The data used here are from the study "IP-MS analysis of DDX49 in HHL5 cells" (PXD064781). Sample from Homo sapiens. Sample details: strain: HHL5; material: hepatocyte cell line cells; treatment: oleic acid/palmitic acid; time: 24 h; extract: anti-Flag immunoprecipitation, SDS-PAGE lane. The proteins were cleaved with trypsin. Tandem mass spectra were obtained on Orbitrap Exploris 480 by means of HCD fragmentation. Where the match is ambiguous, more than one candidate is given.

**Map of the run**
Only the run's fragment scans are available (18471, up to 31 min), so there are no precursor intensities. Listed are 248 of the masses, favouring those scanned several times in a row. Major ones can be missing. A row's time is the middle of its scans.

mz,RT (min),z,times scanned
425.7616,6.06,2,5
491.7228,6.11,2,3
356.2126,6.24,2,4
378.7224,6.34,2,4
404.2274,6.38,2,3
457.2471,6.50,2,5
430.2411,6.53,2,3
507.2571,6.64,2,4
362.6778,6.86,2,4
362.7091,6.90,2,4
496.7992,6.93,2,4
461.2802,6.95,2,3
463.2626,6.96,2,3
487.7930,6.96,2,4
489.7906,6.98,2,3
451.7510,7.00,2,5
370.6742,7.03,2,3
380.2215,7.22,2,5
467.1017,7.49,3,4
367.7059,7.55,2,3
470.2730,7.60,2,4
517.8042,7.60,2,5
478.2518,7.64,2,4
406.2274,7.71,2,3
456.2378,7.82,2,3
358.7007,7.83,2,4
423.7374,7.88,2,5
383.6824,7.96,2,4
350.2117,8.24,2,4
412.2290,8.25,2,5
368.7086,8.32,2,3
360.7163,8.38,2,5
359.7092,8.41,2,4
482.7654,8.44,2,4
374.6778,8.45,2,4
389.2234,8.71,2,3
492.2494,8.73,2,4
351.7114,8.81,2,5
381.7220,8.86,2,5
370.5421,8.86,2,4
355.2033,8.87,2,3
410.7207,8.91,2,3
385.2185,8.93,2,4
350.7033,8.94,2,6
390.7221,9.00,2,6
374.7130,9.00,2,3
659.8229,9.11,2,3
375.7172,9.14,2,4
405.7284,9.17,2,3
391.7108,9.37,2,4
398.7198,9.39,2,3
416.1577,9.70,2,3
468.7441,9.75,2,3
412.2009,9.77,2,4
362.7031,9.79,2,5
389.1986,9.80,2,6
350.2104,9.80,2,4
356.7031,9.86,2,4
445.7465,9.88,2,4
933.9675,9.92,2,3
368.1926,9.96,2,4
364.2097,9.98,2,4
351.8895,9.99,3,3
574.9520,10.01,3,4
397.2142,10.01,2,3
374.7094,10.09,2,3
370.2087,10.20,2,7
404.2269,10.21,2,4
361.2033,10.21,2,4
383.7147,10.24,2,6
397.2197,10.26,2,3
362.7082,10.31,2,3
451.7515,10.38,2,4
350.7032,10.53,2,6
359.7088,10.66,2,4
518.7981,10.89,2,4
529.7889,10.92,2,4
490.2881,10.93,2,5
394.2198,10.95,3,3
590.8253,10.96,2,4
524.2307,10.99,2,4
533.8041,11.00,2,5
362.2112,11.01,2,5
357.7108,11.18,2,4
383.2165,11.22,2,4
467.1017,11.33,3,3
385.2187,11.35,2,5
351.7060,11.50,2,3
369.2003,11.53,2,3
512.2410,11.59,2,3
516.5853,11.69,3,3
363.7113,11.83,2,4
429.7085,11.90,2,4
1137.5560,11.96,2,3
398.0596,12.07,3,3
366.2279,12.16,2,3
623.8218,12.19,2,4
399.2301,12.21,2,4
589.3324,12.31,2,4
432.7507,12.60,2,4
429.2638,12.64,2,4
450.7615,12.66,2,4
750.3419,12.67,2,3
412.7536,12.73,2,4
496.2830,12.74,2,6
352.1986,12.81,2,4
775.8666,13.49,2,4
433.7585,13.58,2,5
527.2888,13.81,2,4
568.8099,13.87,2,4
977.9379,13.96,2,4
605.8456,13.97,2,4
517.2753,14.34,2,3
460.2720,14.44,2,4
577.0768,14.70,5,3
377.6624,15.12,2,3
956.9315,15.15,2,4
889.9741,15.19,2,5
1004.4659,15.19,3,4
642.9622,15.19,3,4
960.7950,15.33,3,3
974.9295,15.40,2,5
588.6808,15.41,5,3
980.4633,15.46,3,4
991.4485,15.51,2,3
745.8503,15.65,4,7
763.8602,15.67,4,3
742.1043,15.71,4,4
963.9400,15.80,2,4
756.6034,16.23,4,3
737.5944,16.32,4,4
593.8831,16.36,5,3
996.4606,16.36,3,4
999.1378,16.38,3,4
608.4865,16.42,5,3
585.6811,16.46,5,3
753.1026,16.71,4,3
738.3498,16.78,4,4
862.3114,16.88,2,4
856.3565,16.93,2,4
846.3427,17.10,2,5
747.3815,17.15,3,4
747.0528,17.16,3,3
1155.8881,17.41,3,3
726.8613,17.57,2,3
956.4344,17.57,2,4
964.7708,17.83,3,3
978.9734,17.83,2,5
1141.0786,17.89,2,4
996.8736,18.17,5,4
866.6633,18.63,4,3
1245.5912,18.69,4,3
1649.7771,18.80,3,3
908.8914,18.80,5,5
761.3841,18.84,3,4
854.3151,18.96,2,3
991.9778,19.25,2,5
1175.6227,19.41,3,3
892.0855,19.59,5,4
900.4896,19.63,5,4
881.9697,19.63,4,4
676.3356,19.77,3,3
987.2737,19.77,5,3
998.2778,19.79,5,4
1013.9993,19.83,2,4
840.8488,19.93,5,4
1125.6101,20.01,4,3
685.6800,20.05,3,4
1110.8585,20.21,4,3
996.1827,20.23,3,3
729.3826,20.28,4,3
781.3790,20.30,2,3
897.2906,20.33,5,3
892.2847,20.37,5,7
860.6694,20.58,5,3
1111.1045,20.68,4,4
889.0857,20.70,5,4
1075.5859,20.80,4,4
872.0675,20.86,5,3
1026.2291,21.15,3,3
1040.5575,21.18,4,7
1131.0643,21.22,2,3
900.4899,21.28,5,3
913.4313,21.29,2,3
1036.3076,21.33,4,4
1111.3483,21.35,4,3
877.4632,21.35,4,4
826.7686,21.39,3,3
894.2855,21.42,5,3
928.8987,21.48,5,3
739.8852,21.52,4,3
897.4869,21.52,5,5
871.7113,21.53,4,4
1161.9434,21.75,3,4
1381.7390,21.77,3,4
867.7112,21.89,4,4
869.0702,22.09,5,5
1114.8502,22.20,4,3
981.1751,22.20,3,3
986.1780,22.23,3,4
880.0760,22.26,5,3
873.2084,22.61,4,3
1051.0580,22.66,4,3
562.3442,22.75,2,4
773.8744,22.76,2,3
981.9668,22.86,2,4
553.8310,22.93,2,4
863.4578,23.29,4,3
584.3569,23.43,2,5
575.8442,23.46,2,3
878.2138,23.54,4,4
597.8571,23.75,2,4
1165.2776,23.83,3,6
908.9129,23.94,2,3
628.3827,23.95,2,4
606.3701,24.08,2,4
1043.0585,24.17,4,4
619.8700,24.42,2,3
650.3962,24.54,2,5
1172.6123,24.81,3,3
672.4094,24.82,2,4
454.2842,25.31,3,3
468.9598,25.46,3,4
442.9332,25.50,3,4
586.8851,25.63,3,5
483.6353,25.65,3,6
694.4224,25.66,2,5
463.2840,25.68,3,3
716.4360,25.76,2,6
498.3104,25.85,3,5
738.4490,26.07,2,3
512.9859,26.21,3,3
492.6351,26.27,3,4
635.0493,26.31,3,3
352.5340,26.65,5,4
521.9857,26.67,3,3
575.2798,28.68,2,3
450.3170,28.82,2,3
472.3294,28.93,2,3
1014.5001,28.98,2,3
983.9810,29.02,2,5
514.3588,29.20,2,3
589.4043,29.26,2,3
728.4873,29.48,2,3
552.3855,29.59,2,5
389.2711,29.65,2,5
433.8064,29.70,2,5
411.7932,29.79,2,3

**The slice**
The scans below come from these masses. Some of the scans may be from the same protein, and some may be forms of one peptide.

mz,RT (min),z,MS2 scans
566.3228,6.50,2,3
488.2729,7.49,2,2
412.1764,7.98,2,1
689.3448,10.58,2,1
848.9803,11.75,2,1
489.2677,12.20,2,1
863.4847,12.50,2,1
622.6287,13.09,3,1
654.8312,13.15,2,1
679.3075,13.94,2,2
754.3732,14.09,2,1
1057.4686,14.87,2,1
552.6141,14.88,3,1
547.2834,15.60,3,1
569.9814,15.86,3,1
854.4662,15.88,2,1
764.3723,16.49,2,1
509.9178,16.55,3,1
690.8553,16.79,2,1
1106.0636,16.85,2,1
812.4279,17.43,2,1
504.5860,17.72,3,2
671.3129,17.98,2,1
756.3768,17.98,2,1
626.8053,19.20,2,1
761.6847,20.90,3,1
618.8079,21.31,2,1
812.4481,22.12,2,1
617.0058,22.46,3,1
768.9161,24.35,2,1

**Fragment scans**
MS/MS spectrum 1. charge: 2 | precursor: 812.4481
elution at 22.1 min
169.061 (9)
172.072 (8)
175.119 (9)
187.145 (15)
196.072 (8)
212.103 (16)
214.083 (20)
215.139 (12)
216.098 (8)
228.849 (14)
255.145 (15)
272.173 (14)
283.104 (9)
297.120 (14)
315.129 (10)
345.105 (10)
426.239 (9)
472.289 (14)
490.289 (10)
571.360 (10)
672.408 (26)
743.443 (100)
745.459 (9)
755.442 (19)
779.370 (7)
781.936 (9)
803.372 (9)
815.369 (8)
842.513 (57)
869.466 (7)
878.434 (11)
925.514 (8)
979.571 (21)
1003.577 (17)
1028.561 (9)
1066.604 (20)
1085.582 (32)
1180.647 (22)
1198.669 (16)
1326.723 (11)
Interpretation: TPVQLGC[Carbamidomethyl]IPAILEGR
Estimated probability: 0.90
Alternative assignments: -
Protein: Probable ATP-dependent RNA helicase DDX49 (DDX49, Q9Y6V7)
Peaks accounted for: y1 (175.119); b4 (426.239); y7 (755.442); b8 (869.466); y9 (1028.561); y10 (1085.582); y11-H2O (1180.647); y11 (1198.669); y12 (1326.723)

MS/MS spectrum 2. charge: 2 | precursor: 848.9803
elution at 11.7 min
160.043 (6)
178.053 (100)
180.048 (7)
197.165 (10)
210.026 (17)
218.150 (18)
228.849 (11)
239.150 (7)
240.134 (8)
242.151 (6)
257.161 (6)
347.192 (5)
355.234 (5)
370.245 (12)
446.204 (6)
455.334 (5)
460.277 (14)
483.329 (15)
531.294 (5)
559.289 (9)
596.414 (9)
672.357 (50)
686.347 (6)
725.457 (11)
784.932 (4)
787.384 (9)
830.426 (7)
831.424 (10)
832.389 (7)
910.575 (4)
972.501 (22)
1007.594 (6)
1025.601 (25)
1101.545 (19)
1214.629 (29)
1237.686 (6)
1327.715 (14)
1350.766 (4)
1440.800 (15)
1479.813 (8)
Interpretation: KQLILEGKDPDLEAK
Estimated probability: 0.99
Alternative assignments: -
Protein: Probable ATP-dependent RNA helicase DDX49 (DDX49, Q9Y6V7)
Peaks accounted for: y2 (218.150); b2-H2O (239.150); b2-NH3 (240.134); internal QL (242.151); b2 (257.161); y3 (347.192); internal QLI (355.234); b3 (370.245); a4 (455.334); y4 (460.277); b4 (483.329); b5 (596.414); y6 (672.357); b6 (725.457); y14^2 (784.932); y7 (787.384); b8 (910.575); y9 (972.501); b9-H2O (1007.594); b9 (1025.601); y10 (1101.545); y11 (1214.629); b11 (1237.686); y12 (1327.715); b12 (1350.766); y13 (1440.800); b13 (1479.813)

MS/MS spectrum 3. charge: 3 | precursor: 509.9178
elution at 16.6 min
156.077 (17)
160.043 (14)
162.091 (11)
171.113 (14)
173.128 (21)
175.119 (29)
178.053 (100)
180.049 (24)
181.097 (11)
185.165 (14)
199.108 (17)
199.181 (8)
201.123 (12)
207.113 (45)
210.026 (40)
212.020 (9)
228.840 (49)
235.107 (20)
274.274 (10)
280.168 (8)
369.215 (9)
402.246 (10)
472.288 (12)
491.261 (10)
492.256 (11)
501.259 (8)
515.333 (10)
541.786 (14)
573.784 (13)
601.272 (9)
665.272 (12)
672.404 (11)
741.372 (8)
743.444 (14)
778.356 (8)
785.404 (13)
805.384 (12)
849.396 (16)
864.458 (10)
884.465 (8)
Interpretation: FSFPTVALHSM[Oxidation]M[Oxidation]K
Estimated probability: 0.90
Alternative assignments: -
Protein: Probable ATP-dependent RNA helicase DDX49 (DDX49, Q9Y6V7)
Peaks accounted for: a2 (207.113); b2 (235.107); y10-CH4SO^2 (541.786); y10^2 (573.784); y5-CH4SO (601.272); y5 (665.272); y6 (778.356); y7 (849.396); y8-CH4SO (884.465)

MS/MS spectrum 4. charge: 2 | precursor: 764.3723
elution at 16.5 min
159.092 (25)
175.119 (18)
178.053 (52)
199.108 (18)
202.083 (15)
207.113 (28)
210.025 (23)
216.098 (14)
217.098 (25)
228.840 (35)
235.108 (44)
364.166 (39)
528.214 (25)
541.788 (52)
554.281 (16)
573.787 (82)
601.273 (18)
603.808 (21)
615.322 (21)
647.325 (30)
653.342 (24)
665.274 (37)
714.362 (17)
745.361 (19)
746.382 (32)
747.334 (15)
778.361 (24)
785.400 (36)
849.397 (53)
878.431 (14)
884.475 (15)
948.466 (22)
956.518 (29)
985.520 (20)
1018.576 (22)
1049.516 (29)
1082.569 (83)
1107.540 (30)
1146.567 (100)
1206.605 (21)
The same neutral mass as scan 3, at another charge and at about the same time. Recurring here: scan 3's b2, y5, y6, y7 and y10^2.
Interpretation: FSFPTVALHSM[Oxidation]M[Oxidation]K
Estimated probability: 0.99
Alternative assignments: -
Protein: Probable ATP-dependent RNA helicase DDX49 (DDX49, Q9Y6V7)
Peaks accounted for: internal PT (199.108); a2 (207.113); b2-H2O (217.098); b2 (235.108); b3-H2O (364.166); y4 (528.214); y10-CH4SO^2 (541.788); y10^2 (573.787); y5-CH4SO (601.273); y11-CH4SO^2 (615.322); y11^2 (647.325); y5 (665.274); y6-CH4SO (714.362); y6 (778.361); y7-CH4SO (785.400); y7 (849.397); y8 (948.466); y9-CH4SO (985.520); y9 (1049.516); y10-CH4SO (1082.569); y10 (1146.567)

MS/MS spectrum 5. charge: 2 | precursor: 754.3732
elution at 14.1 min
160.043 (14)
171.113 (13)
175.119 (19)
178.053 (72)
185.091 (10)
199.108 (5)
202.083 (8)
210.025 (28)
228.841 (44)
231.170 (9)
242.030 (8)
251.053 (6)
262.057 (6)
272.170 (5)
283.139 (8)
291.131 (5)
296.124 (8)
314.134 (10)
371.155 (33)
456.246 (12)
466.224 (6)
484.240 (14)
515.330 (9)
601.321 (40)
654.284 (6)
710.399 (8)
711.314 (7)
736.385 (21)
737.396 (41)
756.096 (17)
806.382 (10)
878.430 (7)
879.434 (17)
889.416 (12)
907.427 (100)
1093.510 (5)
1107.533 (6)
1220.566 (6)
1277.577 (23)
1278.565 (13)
Interpretation: TPSGSHSGPVPSQ[Deamidated]GLV
Estimated probability: 0.85
Alternative assignments: -
Protein: Probable ATP-dependent RNA helicase DDX49 (DDX49, Q9Y6V7)
Peaks accounted for: a2 (171.113); b2 (199.108); y2 (231.170); internal PSQ[Deamidated]-H2O (296.124); internal PSQ[Deamidated] (314.134); internal PSQ[Deamidated]G (371.155); internal PSQ[Deamidated]GL (484.240); y6 (601.321); b7 (654.284); a10 (879.434); b10-H2O (889.416); b10 (907.427); b13 (1220.566); b14 (1277.577)

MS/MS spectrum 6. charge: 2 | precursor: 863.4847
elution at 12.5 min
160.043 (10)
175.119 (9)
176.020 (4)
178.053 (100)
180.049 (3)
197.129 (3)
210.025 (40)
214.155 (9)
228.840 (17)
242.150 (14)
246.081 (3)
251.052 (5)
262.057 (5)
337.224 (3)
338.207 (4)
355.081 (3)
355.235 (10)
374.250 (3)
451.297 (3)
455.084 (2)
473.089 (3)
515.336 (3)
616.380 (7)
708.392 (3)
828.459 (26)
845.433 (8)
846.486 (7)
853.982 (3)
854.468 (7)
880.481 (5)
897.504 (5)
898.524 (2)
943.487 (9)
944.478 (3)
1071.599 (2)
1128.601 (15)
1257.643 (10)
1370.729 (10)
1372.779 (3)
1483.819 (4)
Interpretation: QLILEGKDPDLEAKR isolated at M+1
Estimated probability: 0.99
Alternative assignments: -
Protein: Probable ATP-dependent RNA helicase DDX49 (DDX49, Q9Y6V7)
Peaks accounted for: y1 (175.119); a2 (214.155); b2 (242.150); b3-H2O (337.224); b3-NH3 (338.207); b3 (355.235); y3 (374.250); b4-NH3 (451.297); y5 (616.380); y7 (828.459); prec-H2O^2 (853.982); prec-NH3^2 (854.468); b8-NH3 (880.481); b8 (897.504); y8 (943.487); y10 (1128.601); y11 (1257.643); y12 (1370.729); y13 (1483.819)

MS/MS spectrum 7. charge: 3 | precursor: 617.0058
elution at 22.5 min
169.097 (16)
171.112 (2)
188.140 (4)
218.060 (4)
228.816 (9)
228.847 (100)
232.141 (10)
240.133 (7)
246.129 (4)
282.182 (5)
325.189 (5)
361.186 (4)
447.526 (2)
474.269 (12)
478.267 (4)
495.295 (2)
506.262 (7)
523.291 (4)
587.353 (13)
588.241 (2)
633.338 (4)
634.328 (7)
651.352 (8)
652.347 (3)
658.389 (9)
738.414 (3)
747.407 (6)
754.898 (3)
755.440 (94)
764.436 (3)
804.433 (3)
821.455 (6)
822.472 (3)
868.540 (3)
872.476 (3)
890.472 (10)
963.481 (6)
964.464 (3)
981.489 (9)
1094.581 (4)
Against scan 1, this peptide measures about 225.11 Da heavier. Recurring here: that scan's y7. Shifted by that mass: scan 1's b4 to 651.352 (b6 here), b8 to 1094.581 (b10 here).
Interpretation: QPTPVQLGC[Carbamidomethyl]IPAILEGR
Estimated probability: 0.99
Alternative assignments: -
Protein: Probable ATP-dependent RNA helicase DDX49 (DDX49, Q9Y6V7)
Peaks accounted for: internal PA (169.097); internal LG (171.112); internal GC[Carbamidomethyl] (218.060); y2 (232.141); internal IPA (282.182); internal PVQ (325.189); y3 (361.186); y4 (474.269); a5 (495.295); b5-NH3 (506.262); b5 (523.291); y5 (587.353); b6-H2O (633.338); b6-NH3 (634.328); b6 (651.352); y6 (658.389); y7-NH3 (738.414); b7-NH3 (747.407); y7 (755.440); b7 (764.436); b8-NH3 (804.433); b8 (821.455); y8 (868.540); b9-H2O (963.481); b9-NH3 (964.464); b9 (981.489); b10 (1094.581)

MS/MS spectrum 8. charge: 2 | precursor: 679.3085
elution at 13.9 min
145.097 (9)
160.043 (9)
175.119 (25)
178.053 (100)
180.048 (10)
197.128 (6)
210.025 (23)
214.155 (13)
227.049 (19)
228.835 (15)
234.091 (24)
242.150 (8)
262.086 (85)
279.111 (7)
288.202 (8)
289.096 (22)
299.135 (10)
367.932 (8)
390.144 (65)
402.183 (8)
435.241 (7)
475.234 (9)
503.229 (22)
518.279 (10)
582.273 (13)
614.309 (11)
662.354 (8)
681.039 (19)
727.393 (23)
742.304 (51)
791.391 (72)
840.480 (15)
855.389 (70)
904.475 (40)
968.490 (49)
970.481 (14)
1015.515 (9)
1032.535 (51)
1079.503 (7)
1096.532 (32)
Interpretation: TC[Carbamidomethyl]QILC[Carbamidomethyl]M[Oxidation]M[Oxidation]LR
Estimated probability: 0.99
Alternative assignments: -
Protein: Probable ATP-dependent RNA helicase DDX49 (DDX49, Q9Y6V7)
Peaks accounted for: y1 (175.119); internal QI-CO (214.155); a2 (234.091); internal QI (242.150); b2 (262.086); y2 (288.202); internal C[Carbamidomethyl]Q (289.096); b3 (390.144); internal C[Carbamidomethyl]QI (402.183); y3 (435.241); a4 (475.234); b4 (503.229); y4-CH4SO (518.279); y4 (582.273); y5 (742.304); y6-CH4SO (791.391); y6 (855.389); y7-CH4SO (904.475); y8-CH4SO (1032.535); y8-NH3 (1079.503); y8 (1096.532)

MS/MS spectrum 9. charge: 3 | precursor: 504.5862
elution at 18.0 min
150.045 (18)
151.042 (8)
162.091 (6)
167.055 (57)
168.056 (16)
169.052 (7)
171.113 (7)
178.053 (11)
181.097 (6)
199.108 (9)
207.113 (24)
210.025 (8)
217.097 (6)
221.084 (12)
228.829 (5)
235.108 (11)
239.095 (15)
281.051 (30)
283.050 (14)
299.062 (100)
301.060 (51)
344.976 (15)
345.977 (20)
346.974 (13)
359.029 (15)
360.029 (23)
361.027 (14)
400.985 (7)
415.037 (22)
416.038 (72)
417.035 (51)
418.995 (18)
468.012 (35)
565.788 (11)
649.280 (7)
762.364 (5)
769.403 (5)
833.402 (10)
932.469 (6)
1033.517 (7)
Compared with scan 4, the neutral mass is about 15.99 Da lighter. The peaks in common include scan 4's b2. Shifted by that mass: scan 4's y5 to 649.280, y6 to 762.364, y7 to 833.402, y8 to 932.469, y9 to 1033.517.
Interpretation: FSFPTVALHSM[Oxidation]MK
Estimated probability: 0.55
Alternative assignments: FSFPTVALHSMM[Oxidation]K 0.35
Protein: Probable ATP-dependent RNA helicase DDX49 (DDX49, Q9Y6V7)
Peaks accounted for (top candidate): a2 (207.113); b2-H2O (217.097); b2 (235.108); y10^2 (565.788); y5 (649.280); y6 (762.364); y7-CH4SO (769.403); y7 (833.402); y8 (932.469); y9 (1033.517)

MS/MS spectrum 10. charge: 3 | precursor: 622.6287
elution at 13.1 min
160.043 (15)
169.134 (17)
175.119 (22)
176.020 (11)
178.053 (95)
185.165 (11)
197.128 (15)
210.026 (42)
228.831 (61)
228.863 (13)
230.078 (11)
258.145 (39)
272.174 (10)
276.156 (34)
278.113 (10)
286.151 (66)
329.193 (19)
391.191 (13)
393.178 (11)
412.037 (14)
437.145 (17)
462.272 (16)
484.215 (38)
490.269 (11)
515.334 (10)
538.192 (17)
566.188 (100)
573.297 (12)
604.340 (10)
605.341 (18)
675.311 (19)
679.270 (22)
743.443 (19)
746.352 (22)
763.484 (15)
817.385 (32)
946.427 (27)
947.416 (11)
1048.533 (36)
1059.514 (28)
Interpretation: REC[Trioxidation]EIKLEAAHFDEK
Estimated probability: 0.90
Alternative assignments: -
Protein: Probable ATP-dependent RNA helicase DDX49 (DDX49, Q9Y6V7)
Peaks accounted for: y2-H2O (258.145); y2 (276.156); b2 (286.151); b3 (437.145); a4 (538.192); b4 (566.188); y5 (675.311); b5 (679.270); y6 (746.352); y7 (817.385); y8 (946.427); y9 (1059.514)

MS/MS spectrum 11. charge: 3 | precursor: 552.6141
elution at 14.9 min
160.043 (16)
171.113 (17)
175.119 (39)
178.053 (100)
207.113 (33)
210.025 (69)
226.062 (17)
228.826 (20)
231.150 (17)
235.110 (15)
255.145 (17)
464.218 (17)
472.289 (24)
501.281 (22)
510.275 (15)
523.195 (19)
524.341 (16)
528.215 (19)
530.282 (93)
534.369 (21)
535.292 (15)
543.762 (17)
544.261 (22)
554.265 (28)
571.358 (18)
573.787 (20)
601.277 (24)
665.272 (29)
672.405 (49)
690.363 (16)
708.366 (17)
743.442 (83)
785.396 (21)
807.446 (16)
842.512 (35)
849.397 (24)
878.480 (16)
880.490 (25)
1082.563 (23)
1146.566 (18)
Against scan 3, this peptide measures about 128.09 Da heavier. Shared peaks include that scan's y5, y7 and y10^2.
Interpretation: KFSFPTVALHSM[Oxidation]M[Oxidation]K
Estimated probability: 0.90
Alternative assignments: -
Protein: Probable ATP-dependent RNA helicase DDX49 (DDX49, Q9Y6V7)
Peaks accounted for: y4-CH4SO (464.218); b4 (510.275); y4 (528.215); y10^2 (573.787); y5-CH4SO (601.277); y5 (665.272); b6-H2O (690.363); b6 (708.366); y7-CH4SO (785.396); b7 (807.446); y7 (849.397); b8 (878.480); y10-CH4SO (1082.563); y10 (1146.566)

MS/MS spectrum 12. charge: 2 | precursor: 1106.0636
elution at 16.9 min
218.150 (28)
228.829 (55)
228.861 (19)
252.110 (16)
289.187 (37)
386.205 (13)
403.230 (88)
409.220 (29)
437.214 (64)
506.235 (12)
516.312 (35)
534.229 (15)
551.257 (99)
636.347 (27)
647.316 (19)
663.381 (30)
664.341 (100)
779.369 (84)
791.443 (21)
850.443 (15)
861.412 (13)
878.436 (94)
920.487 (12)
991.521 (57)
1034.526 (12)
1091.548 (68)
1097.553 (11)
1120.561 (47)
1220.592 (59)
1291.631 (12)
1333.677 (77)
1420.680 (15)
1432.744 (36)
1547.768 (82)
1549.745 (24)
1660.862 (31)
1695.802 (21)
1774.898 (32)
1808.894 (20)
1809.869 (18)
Interpretation: LGEHNIDVLEGNEQFINAAK
Estimated probability: 0.99
Alternative assignments: -
Protein: Trypsin (P00761, Sus scrofa), a common contaminant
Peaks accounted for: y2 (218.150); internal HN (252.110); y3 (289.187); y4-NH3 (386.205); y4 (403.230); a4 (409.220); b4 (437.214); y5 (516.312); b5-NH3 (534.229); b5 (551.257); a6 (636.347); b6-NH3 (647.316); y6 (663.381); b6 (664.341); b7 (779.369); y7 (791.443); a8 (850.443); b8-NH3 (861.412); b8 (878.436); y8 (920.487); b9 (991.521); y9 (1034.526); y10 (1091.548); prec-NH3^2 (1097.553); b10 (1120.561); y11 (1220.592); b12 (1291.631); y12 (1333.677); b13 (1420.680); y13 (1432.744); y14 (1547.768); y15 (1660.862); b15 (1695.802); y16 (1774.898); b16 (1808.894)

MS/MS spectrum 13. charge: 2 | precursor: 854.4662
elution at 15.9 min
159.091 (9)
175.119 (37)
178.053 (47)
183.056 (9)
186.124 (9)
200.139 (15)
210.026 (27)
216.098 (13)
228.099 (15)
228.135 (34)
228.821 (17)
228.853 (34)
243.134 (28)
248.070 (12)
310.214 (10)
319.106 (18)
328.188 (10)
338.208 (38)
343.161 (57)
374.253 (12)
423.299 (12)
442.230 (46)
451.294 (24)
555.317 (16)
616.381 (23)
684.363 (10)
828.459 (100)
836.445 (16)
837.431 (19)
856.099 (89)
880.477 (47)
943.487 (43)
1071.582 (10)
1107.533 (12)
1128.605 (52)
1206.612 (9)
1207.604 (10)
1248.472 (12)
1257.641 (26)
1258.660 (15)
Interpretation: [Gln->pyro-Glu]-QLILEGKDPDLEAKR
Estimated probability: 0.99
Alternative assignments: -
Protein: Probable ATP-dependent RNA helicase DDX49 (DDX49, Q9Y6V7)
Peaks accounted for: y1 (175.119); internal GK (186.124); internal AK (200.139); internal LE (243.134); a3 (310.214); b3 (338.208); y3 (374.253); a4 (423.299); b4 (451.294); y5 (616.381); y7 (828.459); b8 (880.477); y8 (943.487); y9 (1071.582); y10 (1128.605); y11 (1257.641)

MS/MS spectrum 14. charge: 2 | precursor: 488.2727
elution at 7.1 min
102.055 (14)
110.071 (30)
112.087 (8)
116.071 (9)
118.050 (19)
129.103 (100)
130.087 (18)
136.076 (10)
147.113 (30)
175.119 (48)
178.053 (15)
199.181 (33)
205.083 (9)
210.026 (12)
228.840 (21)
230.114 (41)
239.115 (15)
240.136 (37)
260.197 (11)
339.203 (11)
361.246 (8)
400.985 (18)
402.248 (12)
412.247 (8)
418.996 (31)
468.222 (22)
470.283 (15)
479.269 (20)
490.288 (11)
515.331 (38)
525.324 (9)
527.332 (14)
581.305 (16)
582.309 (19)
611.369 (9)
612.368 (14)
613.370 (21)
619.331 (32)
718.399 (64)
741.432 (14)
Interpretation: EKVEETLK
Estimated probability: 0.99
Alternative assignments: -
Protein: Probable ATP-dependent RNA helicase DDX49 (DDX49, Q9Y6V7)
Peaks accounted for: a1 (102.055); y1-H2O (129.103); y1-NH3 (130.087); y1 (147.113); b2-H2O (240.136); y2 (260.197); b3-H2O (339.203); y3 (361.246); prec-H2O^2 (479.269); y4 (490.288); y5 (619.331); y6 (718.399)

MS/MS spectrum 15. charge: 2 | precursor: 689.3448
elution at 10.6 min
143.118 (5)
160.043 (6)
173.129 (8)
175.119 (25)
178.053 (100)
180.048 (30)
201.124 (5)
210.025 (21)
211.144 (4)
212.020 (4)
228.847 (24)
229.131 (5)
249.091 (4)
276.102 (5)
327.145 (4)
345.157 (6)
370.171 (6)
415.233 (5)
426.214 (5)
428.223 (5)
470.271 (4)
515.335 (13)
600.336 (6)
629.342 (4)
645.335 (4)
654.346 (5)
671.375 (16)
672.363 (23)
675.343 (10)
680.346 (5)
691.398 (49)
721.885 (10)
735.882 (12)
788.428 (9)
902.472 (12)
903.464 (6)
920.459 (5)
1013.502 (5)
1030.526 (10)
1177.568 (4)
Interpretation: VTM[Oxidation]QNLNDRLAS
Estimated probability: 0.90
Alternative assignments: -
Protein: Keratin, type I cytoskeletal 10 (KRT10, P13645) (or a close relative), a common contaminant
Peaks accounted for: a2 (173.129); b2 (201.124); y6 (675.343); prec-H2O^2 (680.346); y7 (788.428); y8 (902.472); y9-NH3 (1013.502); y9 (1030.526); y10 (1177.568)

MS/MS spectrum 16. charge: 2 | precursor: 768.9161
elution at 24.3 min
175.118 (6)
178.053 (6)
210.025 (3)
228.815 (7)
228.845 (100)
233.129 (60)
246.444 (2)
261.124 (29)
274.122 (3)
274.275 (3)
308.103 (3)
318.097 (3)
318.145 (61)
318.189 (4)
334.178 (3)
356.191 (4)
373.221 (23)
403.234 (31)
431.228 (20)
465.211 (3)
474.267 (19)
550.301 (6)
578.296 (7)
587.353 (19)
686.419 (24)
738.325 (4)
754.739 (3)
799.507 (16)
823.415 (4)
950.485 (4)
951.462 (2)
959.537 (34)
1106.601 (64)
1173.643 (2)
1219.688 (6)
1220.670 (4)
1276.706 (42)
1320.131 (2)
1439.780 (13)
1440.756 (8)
Interpretation: PYGIFC[Carbamidomethyl]LVLTPTR
Estimated probability: 0.99
Alternative assignments: -
Protein: Probable ATP-dependent RNA helicase DDX49 (DDX49, Q9Y6V7)
Peaks accounted for: y1 (175.118); a2 (233.129); b2 (261.124); internal C[Carbamidomethyl]L (274.122); b3 (318.145); internal YGI (334.178); y3-NH3 (356.191); y3 (373.221); a4 (403.234); b4 (431.228); y4 (474.267); a5 (550.301); b5 (578.296); y5 (587.353); y6 (686.419); b6 (738.325); y7 (799.507); b8 (950.485); y8 (959.537); y9 (1106.601); y10 (1219.688); y11 (1276.706); y12 (1439.780)

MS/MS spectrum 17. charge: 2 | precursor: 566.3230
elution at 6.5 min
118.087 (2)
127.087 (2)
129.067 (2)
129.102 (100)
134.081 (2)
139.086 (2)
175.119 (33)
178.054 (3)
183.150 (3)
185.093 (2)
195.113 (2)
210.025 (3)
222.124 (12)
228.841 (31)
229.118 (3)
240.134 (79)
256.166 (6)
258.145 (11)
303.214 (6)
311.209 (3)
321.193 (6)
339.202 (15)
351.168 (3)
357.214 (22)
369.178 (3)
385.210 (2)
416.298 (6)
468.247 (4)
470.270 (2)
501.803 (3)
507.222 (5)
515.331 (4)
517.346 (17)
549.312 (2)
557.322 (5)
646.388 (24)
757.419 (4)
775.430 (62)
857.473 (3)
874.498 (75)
Compared with scan 14, the neutral mass is about 156.10 Da heavier. Shifted by that mass: scan 14's y1 to 303.214 (y2 here), y2 to 416.298 (y3 here), y3 to 517.346 (y4 here), y4 to 646.388 (y5 here), y5 to 775.430 (y6 here).
Interpretation: EKVEETLKR
Estimated probability: 0.99
Alternative assignments: -
Protein: Probable ATP-dependent RNA helicase DDX49 (DDX49, Q9Y6V7)
Peaks accounted for: y1 (175.119); internal VE (229.118); b2-H2O (240.134); b2 (258.145); y2 (303.214); b3-H2O (339.202); b3 (357.214); y3 (416.298); b4-H2O (468.247); y8^2 (501.803); y4 (517.346); prec-H2O^2 (557.322); y5 (646.388); y6-H2O (757.419); y6 (775.430); y7-NH3 (857.473); y7 (874.498)

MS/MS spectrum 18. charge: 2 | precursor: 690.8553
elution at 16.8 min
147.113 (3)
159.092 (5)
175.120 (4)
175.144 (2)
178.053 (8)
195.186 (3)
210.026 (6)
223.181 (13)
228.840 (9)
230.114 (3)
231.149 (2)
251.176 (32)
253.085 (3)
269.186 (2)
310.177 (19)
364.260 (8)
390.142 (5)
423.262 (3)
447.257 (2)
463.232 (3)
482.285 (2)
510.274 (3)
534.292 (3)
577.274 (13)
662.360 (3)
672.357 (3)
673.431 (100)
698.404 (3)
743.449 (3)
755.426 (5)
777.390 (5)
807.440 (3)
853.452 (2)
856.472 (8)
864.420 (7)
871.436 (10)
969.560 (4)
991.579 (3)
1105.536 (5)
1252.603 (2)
Against scan 11, the neutral mass is about 275.12 Da lighter. Recurring here: scan 11's b4 and b7. Moved by the same mass: scan 11's y4 to 253.085 (y2 here), y5 to 390.142 (y3 here), y10 to 871.436 (y8 here).
Interpretation: KFSFPTVALHSM[Oxidation]
Estimated probability: 0.80
Alternative assignments: -
Protein: Probable ATP-dependent RNA helicase DDX49 (DDX49, Q9Y6V7), if the peptide is right
Peaks accounted for: y2 (253.085); y3 (390.142); b4 (510.274); b7 (807.440); y8 (871.436); y10 (1105.536); y11 (1252.603)

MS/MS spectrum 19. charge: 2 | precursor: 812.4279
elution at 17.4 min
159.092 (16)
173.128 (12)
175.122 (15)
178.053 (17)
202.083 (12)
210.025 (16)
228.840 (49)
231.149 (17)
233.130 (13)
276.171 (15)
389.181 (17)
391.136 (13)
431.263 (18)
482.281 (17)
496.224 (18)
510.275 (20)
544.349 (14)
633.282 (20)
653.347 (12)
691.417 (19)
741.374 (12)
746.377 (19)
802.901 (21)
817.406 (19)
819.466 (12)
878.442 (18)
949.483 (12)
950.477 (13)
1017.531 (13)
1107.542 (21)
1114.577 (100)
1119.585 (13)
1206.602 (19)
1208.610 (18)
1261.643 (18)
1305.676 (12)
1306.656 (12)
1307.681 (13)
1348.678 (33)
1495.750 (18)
Relative to scan 11, this peptide measures about 31.98 Da lighter. Shared peaks include scan 11's b4. Shifted by that mass: scan 11's y4 to 496.224, y5 to 633.282, y7 to 817.406, y10 to 1114.577.
Interpretation: KFSFPTVALHSMMK
Estimated probability: 0.99
Alternative assignments: -
Protein: Probable ATP-dependent RNA helicase DDX49 (DDX49, Q9Y6V7)
Peaks accounted for: b2 (276.171); y4 (496.224); b4 (510.275); y5 (633.282); y6 (746.377); y7 (817.406); y9 (1017.531); y10 (1114.577); y11 (1261.643); y12 (1348.678); y13 (1495.750)

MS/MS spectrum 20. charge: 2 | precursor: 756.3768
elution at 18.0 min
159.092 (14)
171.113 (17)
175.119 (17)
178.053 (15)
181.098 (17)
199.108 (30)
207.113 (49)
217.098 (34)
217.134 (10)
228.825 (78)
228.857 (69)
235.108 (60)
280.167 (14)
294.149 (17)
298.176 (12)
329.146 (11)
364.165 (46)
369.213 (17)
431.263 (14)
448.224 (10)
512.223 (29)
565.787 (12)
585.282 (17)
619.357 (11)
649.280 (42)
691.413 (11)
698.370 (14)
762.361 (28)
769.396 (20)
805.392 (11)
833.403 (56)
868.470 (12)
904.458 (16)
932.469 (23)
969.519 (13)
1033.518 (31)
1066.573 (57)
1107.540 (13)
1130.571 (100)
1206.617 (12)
Compared with scan 4, the neutral mass is about 15.99 Da lighter. Shared peaks include scan 4's b2. Moved by the same mass: that scan's y4 to 512.223, y5 to 649.280, y6 to 762.361, y7 to 833.403, y8 to 932.469.
Interpretation: FSFPTVALHSMM[Oxidation]K
Estimated probability: 0.90
Alternative assignments: FSFPTVALHSM[Oxidation]MK 0.05
Protein: Probable ATP-dependent RNA helicase DDX49 (DDX49, Q9Y6V7)
Peaks accounted for (top candidate): internal VA (171.113); internal PT-H2O (181.098); internal PT (199.108); a2 (207.113); b2-H2O (217.098); b2 (235.108); internal PTV-H2O (280.167); y2 (294.149); internal PTV (298.176); b3-H2O (364.165); internal PTVA (369.213); y4-CH4SO (448.224); y4 (512.223); y10^2 (565.787); y5-CH4SO (585.282); internal PTVALH (619.357); y5 (649.280); y6-CH4SO (698.370); y6 (762.361); y7 (833.403); y8-CH4SO (868.470); y8 (932.469); y9-CH4SO (969.519); y9 (1033.518); y10-CH4SO (1066.573); y10 (1130.571)

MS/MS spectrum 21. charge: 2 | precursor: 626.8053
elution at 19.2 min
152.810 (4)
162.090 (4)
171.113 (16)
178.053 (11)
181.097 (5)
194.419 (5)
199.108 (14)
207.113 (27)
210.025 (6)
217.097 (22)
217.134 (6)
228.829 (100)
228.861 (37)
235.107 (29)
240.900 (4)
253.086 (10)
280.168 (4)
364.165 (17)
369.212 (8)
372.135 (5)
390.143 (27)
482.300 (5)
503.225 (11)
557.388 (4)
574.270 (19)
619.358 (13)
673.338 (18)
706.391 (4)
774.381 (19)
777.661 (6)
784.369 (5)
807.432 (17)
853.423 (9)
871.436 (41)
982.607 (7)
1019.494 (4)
Against scan 20, the neutral mass is about 259.14 Da lighter. Recurring here: that scan's b2. Moved by the same mass: that scan's y4 to 253.086 (y2 here), y5 to 390.143 (y3 here), y6 to 503.225 (y4 here), y7 to 574.270 (y5 here), y8 to 673.338 (y6 here).
Interpretation: FSFPTVALHSM[Oxidation]
Estimated probability: 0.99
Alternative assignments: -
Protein: Probable ATP-dependent RNA helicase DDX49 (DDX49, Q9Y6V7)
Peaks accounted for: internal VA (171.113); internal PT-H2O (181.097); internal PT (199.108); a2 (207.113); b2-H2O (217.097); b2 (235.107); y2 (253.086); b3-H2O (364.165); internal PTVA (369.212); y3-H2O (372.135); y3 (390.143); internal PTVAL (482.300); y4 (503.225); y5 (574.270); internal PTVALH (619.358); y6 (673.338); y7 (774.381); y8-CH4SO (807.432); y8-H2O (853.423); y8 (871.436)

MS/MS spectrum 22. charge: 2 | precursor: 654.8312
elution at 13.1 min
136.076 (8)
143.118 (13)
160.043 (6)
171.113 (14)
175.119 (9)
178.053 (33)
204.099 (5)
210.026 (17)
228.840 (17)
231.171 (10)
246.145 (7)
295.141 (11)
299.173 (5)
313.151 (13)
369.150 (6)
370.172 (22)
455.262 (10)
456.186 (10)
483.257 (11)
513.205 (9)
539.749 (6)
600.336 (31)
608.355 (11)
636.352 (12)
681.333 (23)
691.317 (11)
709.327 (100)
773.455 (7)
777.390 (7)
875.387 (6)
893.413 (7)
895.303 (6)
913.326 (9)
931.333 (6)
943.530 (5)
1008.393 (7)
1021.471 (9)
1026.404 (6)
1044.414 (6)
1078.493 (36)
Relative to scan 5, this peptide measures about 199.08 Da lighter. The peaks in common include scan 5's y2. Shifted by that mass: scan 5's b13 to 1021.471 (b11 here), b14 to 1078.493 (b12 here).
Interpretation: SGSHSGPVPSQGLV
Estimated probability: 0.99
Alternative assignments: -
Protein: Probable ATP-dependent RNA helicase DDX49 (DDX49, Q9Y6V7)
Peaks accounted for: internal GL-CO (143.118); internal GL (171.113); a3 (204.099); y2 (231.171); internal PSQ-H2O (295.141); internal QGL (299.173); internal PSQ (313.151); b4 (369.150); internal PSQG (370.172); b5 (456.186); internal PSQGL (483.257); b6 (513.205); b12^2 (539.749); y6 (600.336); a8 (681.333); b8-H2O (691.317); b8 (709.327); b10 (893.413); b11 (1021.471); b12 (1078.493)

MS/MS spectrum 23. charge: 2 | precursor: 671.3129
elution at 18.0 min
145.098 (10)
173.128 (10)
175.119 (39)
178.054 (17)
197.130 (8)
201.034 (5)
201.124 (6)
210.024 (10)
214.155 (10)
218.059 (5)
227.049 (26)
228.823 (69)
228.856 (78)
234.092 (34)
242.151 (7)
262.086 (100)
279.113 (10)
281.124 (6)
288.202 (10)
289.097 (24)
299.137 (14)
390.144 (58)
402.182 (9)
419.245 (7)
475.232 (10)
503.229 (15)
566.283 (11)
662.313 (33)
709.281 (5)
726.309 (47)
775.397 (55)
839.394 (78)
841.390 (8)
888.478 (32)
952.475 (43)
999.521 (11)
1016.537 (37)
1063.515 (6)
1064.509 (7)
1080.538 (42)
Compared with scan 8, the neutral mass is about 15.99 Da lighter. The peaks in common include scan 8's b2, b3, b4, y1 and y2. Shifted by that mass: scan 8's y3 to 419.245, y4 to 566.283, y5 to 726.309, y6 to 839.394, y8 to 1080.538.
Interpretation: TC[Carbamidomethyl]QILC[Carbamidomethyl]M[Oxidation]MLR
Estimated probability: 0.75
Alternative assignments: TC[Carbamidomethyl]QILC[Carbamidomethyl]MM[Oxidation]LR 0.20
Protein: Probable ATP-dependent RNA helicase DDX49 (DDX49, Q9Y6V7)
Peaks accounted for (top candidate): y1 (175.119); internal QI-CO (214.155); a2 (234.092); internal QI (242.151); b2 (262.086); y2 (288.202); internal C[Carbamidomethyl]Q (289.097); b3 (390.144); internal C[Carbamidomethyl]QI (402.182); y3 (419.245); a4 (475.232); b4 (503.229); y4 (566.283); prec-H2O^2 (662.313); y5-NH3 (709.281); y5 (726.309); y6-CH4SO (775.397); y6 (839.394); y7-CH4SO (888.478); y7 (952.475); y8-CH4SO (1016.537); y8-NH3 (1063.515); y8-NH3+i (1064.509); y8 (1080.538)

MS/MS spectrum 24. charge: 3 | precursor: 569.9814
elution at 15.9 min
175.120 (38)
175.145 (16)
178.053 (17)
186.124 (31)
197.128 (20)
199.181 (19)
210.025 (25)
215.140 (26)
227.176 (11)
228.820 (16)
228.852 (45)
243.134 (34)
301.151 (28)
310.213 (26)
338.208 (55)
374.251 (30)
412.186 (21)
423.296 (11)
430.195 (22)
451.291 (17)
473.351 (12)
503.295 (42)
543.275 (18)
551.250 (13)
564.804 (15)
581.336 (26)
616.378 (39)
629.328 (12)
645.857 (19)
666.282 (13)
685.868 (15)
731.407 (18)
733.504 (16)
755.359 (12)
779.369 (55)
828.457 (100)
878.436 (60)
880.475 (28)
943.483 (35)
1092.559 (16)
The same neutral mass as scan 13, at another charge and at about the same time. Shared peaks include scan 13's b3, b4, b8, y1, y3, y5, y7 and y8.
Interpretation: [Gln->pyro-Glu]-QLILEGKDPDLEAKR
Estimated probability: 0.99
Alternative assignments: -
Protein: Probable ATP-dependent RNA helicase DDX49 (DDX49, Q9Y6V7)
Peaks accounted for: y1 (175.120); internal GK (186.124); a2 (197.128); internal LI-CO (199.181); internal LE-CO (215.140); internal LI (227.176); internal LE (243.134); internal GKD (301.151); a3 (310.213); b3 (338.208); y3 (374.251); a4 (423.296); internal EGKD (430.195); b4 (451.291); y4 (503.295); y10^2 (564.804); y5 (616.378); y11^2 (629.328); y12^2 (685.868); y6 (731.407); y7 (828.457); b8 (880.475); y8 (943.483); b10 (1092.559)

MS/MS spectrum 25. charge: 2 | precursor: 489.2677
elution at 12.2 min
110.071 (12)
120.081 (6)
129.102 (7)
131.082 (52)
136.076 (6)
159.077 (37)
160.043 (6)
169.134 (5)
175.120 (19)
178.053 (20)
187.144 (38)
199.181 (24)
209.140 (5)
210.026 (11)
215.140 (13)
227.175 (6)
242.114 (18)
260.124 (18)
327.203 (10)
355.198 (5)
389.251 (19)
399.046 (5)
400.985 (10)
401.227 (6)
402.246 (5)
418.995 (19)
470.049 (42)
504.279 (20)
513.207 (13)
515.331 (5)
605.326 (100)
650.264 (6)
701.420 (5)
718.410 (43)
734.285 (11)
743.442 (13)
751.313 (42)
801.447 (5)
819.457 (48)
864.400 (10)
Interpretation: SATLTDTLR
Estimated probability: 0.99
Alternative assignments: -
Protein: Probable ATP-dependent RNA helicase DDX49 (DDX49, Q9Y6V7)
Peaks accounted for: a2 (131.082); b2 (159.077); y1 (175.120); internal TL-CO (187.144); internal TL (215.140); b3-H2O (242.114); b3 (260.124); b4-H2O (355.198); y3 (389.251); y7-H2O^2 (401.227); y4 (504.279); y5 (605.326); y6 (718.410); y7-H2O (801.447); y7 (819.457)

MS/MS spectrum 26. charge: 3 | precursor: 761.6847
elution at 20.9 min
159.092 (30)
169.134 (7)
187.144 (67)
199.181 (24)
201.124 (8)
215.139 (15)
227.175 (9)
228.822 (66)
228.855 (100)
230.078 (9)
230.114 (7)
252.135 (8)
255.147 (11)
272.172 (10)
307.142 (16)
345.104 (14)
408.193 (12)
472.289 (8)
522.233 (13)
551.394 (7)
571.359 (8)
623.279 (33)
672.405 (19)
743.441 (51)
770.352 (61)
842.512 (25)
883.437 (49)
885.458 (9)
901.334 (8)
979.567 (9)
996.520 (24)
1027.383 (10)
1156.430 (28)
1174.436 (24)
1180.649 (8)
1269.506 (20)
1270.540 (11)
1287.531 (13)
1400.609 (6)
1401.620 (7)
Interpretation: FQDEHEDWSIIIFTNTC[Carbamidomethyl]K
Estimated probability: 0.99
Alternative assignments: -
Protein: Probable ATP-dependent RNA helicase DDX49 (DDX49, Q9Y6V7)
Peaks accounted for: Imm-W (159.092); y2 (307.142); y3 (408.193); y4 (522.233); y5 (623.279); y6 (770.352); y7 (883.437); b7 (901.334); y8 (996.520); b9-H2O (1156.430); b9 (1174.436); b10-H2O (1269.506); b10 (1287.531); b11 (1400.609); b11+i (1401.620)

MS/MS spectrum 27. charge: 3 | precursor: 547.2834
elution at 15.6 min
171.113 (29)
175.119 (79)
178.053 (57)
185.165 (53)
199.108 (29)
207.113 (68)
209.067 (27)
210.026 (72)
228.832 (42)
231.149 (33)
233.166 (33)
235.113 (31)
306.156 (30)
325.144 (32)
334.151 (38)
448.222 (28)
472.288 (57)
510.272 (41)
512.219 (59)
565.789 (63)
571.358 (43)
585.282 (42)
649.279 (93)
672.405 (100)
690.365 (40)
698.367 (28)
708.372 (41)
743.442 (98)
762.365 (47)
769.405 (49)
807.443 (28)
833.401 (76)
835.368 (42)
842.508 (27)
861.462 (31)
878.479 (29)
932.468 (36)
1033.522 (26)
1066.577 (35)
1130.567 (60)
Compared with scan 11, this peptide measures about 15.99 Da lighter. The peaks in common include that scan's b4, b6, b7 and b8. Moved by the same mass, divided by the ion's charge: that scan's y4 to 512.219, y5 to 649.279, y7 to 833.401, y10 to 1130.567, y10^2 to 565.789.
Interpretation: KFSFPTVALHSMM[Oxidation]K
Estimated probability: 0.50
Alternative assignments: KFSFPTVALHSM[Oxidation]MK 0.45
Protein: Probable ATP-dependent RNA helicase DDX49 (DDX49, Q9Y6V7)
Peaks accounted for (top candidate): y5^2 (325.144); y4-CH4SO (448.222); b4 (510.272); y4 (512.219); y10^2 (565.789); y5-CH4SO (585.282); y5 (649.279); b6-H2O (690.365); y6-CH4SO (698.367); b6 (708.372); y6 (762.365); y7-CH4SO (769.405); b7 (807.443); y7 (833.401); b8 (878.479); y8 (932.468); y9 (1033.522); y10-CH4SO (1066.577); y10 (1130.567)

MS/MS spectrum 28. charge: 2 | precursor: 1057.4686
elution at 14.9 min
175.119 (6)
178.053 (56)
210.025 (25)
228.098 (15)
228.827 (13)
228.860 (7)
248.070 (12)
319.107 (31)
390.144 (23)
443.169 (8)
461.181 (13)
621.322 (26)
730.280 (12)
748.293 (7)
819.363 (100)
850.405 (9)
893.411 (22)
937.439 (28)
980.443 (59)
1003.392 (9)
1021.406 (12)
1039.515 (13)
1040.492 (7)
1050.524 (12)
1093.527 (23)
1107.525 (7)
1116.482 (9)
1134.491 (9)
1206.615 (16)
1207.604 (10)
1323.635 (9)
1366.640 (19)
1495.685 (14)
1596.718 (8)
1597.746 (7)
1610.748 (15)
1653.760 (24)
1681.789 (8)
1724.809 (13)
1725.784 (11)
Interpretation: SC[Carbamidomethyl]AAAGTEC[Carbamidomethyl]LISGWGNTKSSG
Estimated probability: 0.99
Alternative assignments: -
Protein: Trypsin (P00761, Sus scrofa), a common contaminant
Peaks accounted for: b2 (248.070); b3 (319.107); b4 (390.144); b5-H2O (443.169); b5 (461.181); b8-H2O (730.280); b8 (748.293); y8-NH3 (819.363); y9 (893.411); y10 (980.443); b10-H2O (1003.392); b10 (1021.406); y11 (1093.527); b11-H2O (1116.482); b11 (1134.491); y12 (1206.615); y13 (1366.640); y14 (1495.685); y16 (1653.760)

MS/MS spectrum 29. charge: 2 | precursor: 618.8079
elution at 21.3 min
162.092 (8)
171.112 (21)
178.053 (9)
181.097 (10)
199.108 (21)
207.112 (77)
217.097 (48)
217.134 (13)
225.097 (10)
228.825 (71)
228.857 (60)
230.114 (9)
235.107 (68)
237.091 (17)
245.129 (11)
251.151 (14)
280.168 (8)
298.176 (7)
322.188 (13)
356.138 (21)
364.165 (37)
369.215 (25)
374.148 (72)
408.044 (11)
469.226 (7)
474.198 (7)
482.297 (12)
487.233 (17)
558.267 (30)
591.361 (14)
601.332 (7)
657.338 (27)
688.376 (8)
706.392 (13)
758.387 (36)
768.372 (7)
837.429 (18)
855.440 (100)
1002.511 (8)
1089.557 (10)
Against scan 21, the neutral mass is about 15.99 Da lighter. The peaks in common include that scan's b2. Moved by the same mass: that scan's y2 to 237.091, y3 to 374.148, y4 to 487.233, y5 to 558.267, y6 to 657.338.
Interpretation: FSFPTVALHSM
Estimated probability: 0.99
Alternative assignments: -
Protein: Probable ATP-dependent RNA helicase DDX49 (DDX49, Q9Y6V7)
Peaks accounted for: internal VA (171.112); internal PT-H2O (181.097); internal PT (199.108); a2 (207.112); b2-H2O (217.097); internal FP-CO (217.134); internal HS (225.097); b2 (235.107); y2 (237.091); internal FP (245.129); internal LH (251.151); internal PTV-H2O (280.168); internal PTV (298.176); internal ALH (322.188); y3-H2O (356.138); b3-H2O (364.165); internal PTVA (369.215); y3 (374.148); y4-H2O (469.226); internal PTVAL (482.297); y4 (487.233); y5 (558.267); y6 (657.338); y7 (758.387); y8-H2O (837.429); y8 (855.440); y9 (1002.511)

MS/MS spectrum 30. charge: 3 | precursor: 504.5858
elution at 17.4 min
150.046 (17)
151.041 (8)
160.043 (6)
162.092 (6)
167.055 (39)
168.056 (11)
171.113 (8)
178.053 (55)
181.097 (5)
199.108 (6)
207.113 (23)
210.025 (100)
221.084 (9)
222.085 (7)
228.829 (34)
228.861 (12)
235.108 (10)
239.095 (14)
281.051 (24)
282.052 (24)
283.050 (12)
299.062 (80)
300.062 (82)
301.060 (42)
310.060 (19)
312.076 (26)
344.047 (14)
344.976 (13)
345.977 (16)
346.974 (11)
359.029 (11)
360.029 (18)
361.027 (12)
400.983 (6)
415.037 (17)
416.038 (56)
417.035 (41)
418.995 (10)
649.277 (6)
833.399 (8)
The same neutral mass as scan 20, at another charge. A modification may sit on another residue here, which would move the fragments between the two sites. The peaks in common include that scan's b2, y5 and y7.
Interpretation: FSFPTVALHSM[Oxidation]MK
Estimated probability: 0.55
Alternative assignments: FSFPTVALHSMM[Oxidation]K 0.35
Protein: Probable ATP-dependent RNA helicase DDX49 (DDX49, Q9Y6V7)
Peaks accounted for (top candidate): a2 (207.113); b2 (235.108); y5 (649.277); y7 (833.399)

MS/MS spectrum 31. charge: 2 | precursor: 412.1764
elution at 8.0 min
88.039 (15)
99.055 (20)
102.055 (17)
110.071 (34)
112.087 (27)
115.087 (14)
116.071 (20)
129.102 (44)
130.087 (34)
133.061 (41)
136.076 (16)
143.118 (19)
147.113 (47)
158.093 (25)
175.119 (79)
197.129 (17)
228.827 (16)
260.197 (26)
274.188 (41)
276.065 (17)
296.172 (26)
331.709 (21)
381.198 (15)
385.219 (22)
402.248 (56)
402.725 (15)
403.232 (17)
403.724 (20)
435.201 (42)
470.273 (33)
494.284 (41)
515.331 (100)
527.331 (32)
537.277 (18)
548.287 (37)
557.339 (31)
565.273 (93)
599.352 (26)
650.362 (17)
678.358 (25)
Interpretation: DC[Carbamidomethyl]LGC[Carbamidomethyl]AK
Estimated probability: 0.85
Alternative assignments: -
Protein: Probable ATP-dependent RNA helicase DDX49 (DDX49, Q9Y6V7)
Peaks accounted for: a1 (88.039); y1-H2O (129.102); y1-NH3 (130.087); y1 (147.113); b2 (276.065); y4 (435.201); y5 (548.287)

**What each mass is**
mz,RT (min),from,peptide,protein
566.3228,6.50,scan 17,EKVEETLKR,DDX49
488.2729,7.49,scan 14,EKVEETLK,DDX49
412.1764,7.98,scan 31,DC[Carbamidomethyl]LGC[Carbamidomethyl]AK,DDX49
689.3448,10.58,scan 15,VTM[Oxidation]QNLNDRLAS,"KRT10 (or a close relative), a contaminant"
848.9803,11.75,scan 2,KQLILEGKDPDLEAK,DDX49
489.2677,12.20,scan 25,SATLTDTLR,DDX49
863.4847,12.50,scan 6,QLILEGKDPDLEAKR isolated at M+1,DDX49
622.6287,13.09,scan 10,REC[Trioxidation]EIKLEAAHFDEK,DDX49
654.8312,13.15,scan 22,SGSHSGPVPSQGLV,DDX49
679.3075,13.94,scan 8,TC[Carbamidomethyl]QILC[Carbamidomethyl]M[Oxidation]M[Oxidation]LR,DDX49
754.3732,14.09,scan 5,TPSGSHSGPVPSQ[Deamidated]GLV,DDX49
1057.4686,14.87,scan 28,SC[Carbamidomethyl]AAAGTEC[Carbamidomethyl]LISGWGNTKSSG,"Trypsin (P00761) of Sus scrofa, a contaminant"
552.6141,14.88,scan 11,KFSFPTVALHSM[Oxidation]M[Oxidation]K,DDX49
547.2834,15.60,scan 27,KFSFPTVALHSMM[Oxidation]K (site uncertain),DDX49
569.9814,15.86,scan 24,[Gln->pyro-Glu]-QLILEGKDPDLEAKR,DDX49
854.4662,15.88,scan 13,[Gln->pyro-Glu]-QLILEGKDPDLEAKR,DDX49
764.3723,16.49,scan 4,FSFPTVALHSM[Oxidation]M[Oxidation]K,DDX49
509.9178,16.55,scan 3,FSFPTVALHSM[Oxidation]M[Oxidation]K,DDX49
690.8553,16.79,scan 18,KFSFPTVALHSM[Oxidation] (uncertain),"DDX49, if the peptide is right"
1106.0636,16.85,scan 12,LGEHNIDVLEGNEQFINAAK,"Trypsin (P00761) of Sus scrofa, a contaminant"
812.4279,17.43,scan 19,KFSFPTVALHSMMK,DDX49
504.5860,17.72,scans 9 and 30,FSFPTVALHSM[Oxidation]MK (site uncertain),DDX49
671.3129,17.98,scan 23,TC[Carbamidomethyl]QILC[Carbamidomethyl]M[Oxidation]MLR (site uncertain),DDX49
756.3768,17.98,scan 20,FSFPTVALHSMM[Oxidation]K (site uncertain),DDX49
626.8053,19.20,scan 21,FSFPTVALHSM[Oxidation],DDX49
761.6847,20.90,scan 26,FQDEHEDWSIIIFTNTC[Carbamidomethyl]K,DDX49
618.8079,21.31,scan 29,FSFPTVALHSM,DDX49
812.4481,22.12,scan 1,TPVQLGC[Carbamidomethyl]IPAILEGR,DDX49
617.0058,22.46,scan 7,QPTPVQLGC[Carbamidomethyl]IPAILEGR,DDX49
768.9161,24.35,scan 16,PYGIFC[Carbamidomethyl]LVLTPTR,DDX49

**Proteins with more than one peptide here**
- Scans 1, 2, 3, 4, 5, 6, 7, 8, 9, 10, 11, 13, 14, 16, 17, 19, 20, 21, 22, 23, 24, 25, 26, 27, 29, 30 and 31: 17 peptides of Probable ATP-dependent RNA helicase DDX49 (DDX49, Q9Y6V7). These scans cover residues 24-47, 68-80, 186-194, 242-283, 393-407, 414-429, 445-453 and 468-483 of its 483 residues. Scan 18 may belong here too.
- Scans 12 and 28: 2 peptides of Trypsin (P00761, Sus scrofa), a common contaminant. These scans cover residues 58-77 and 116-136 of its 231 residues.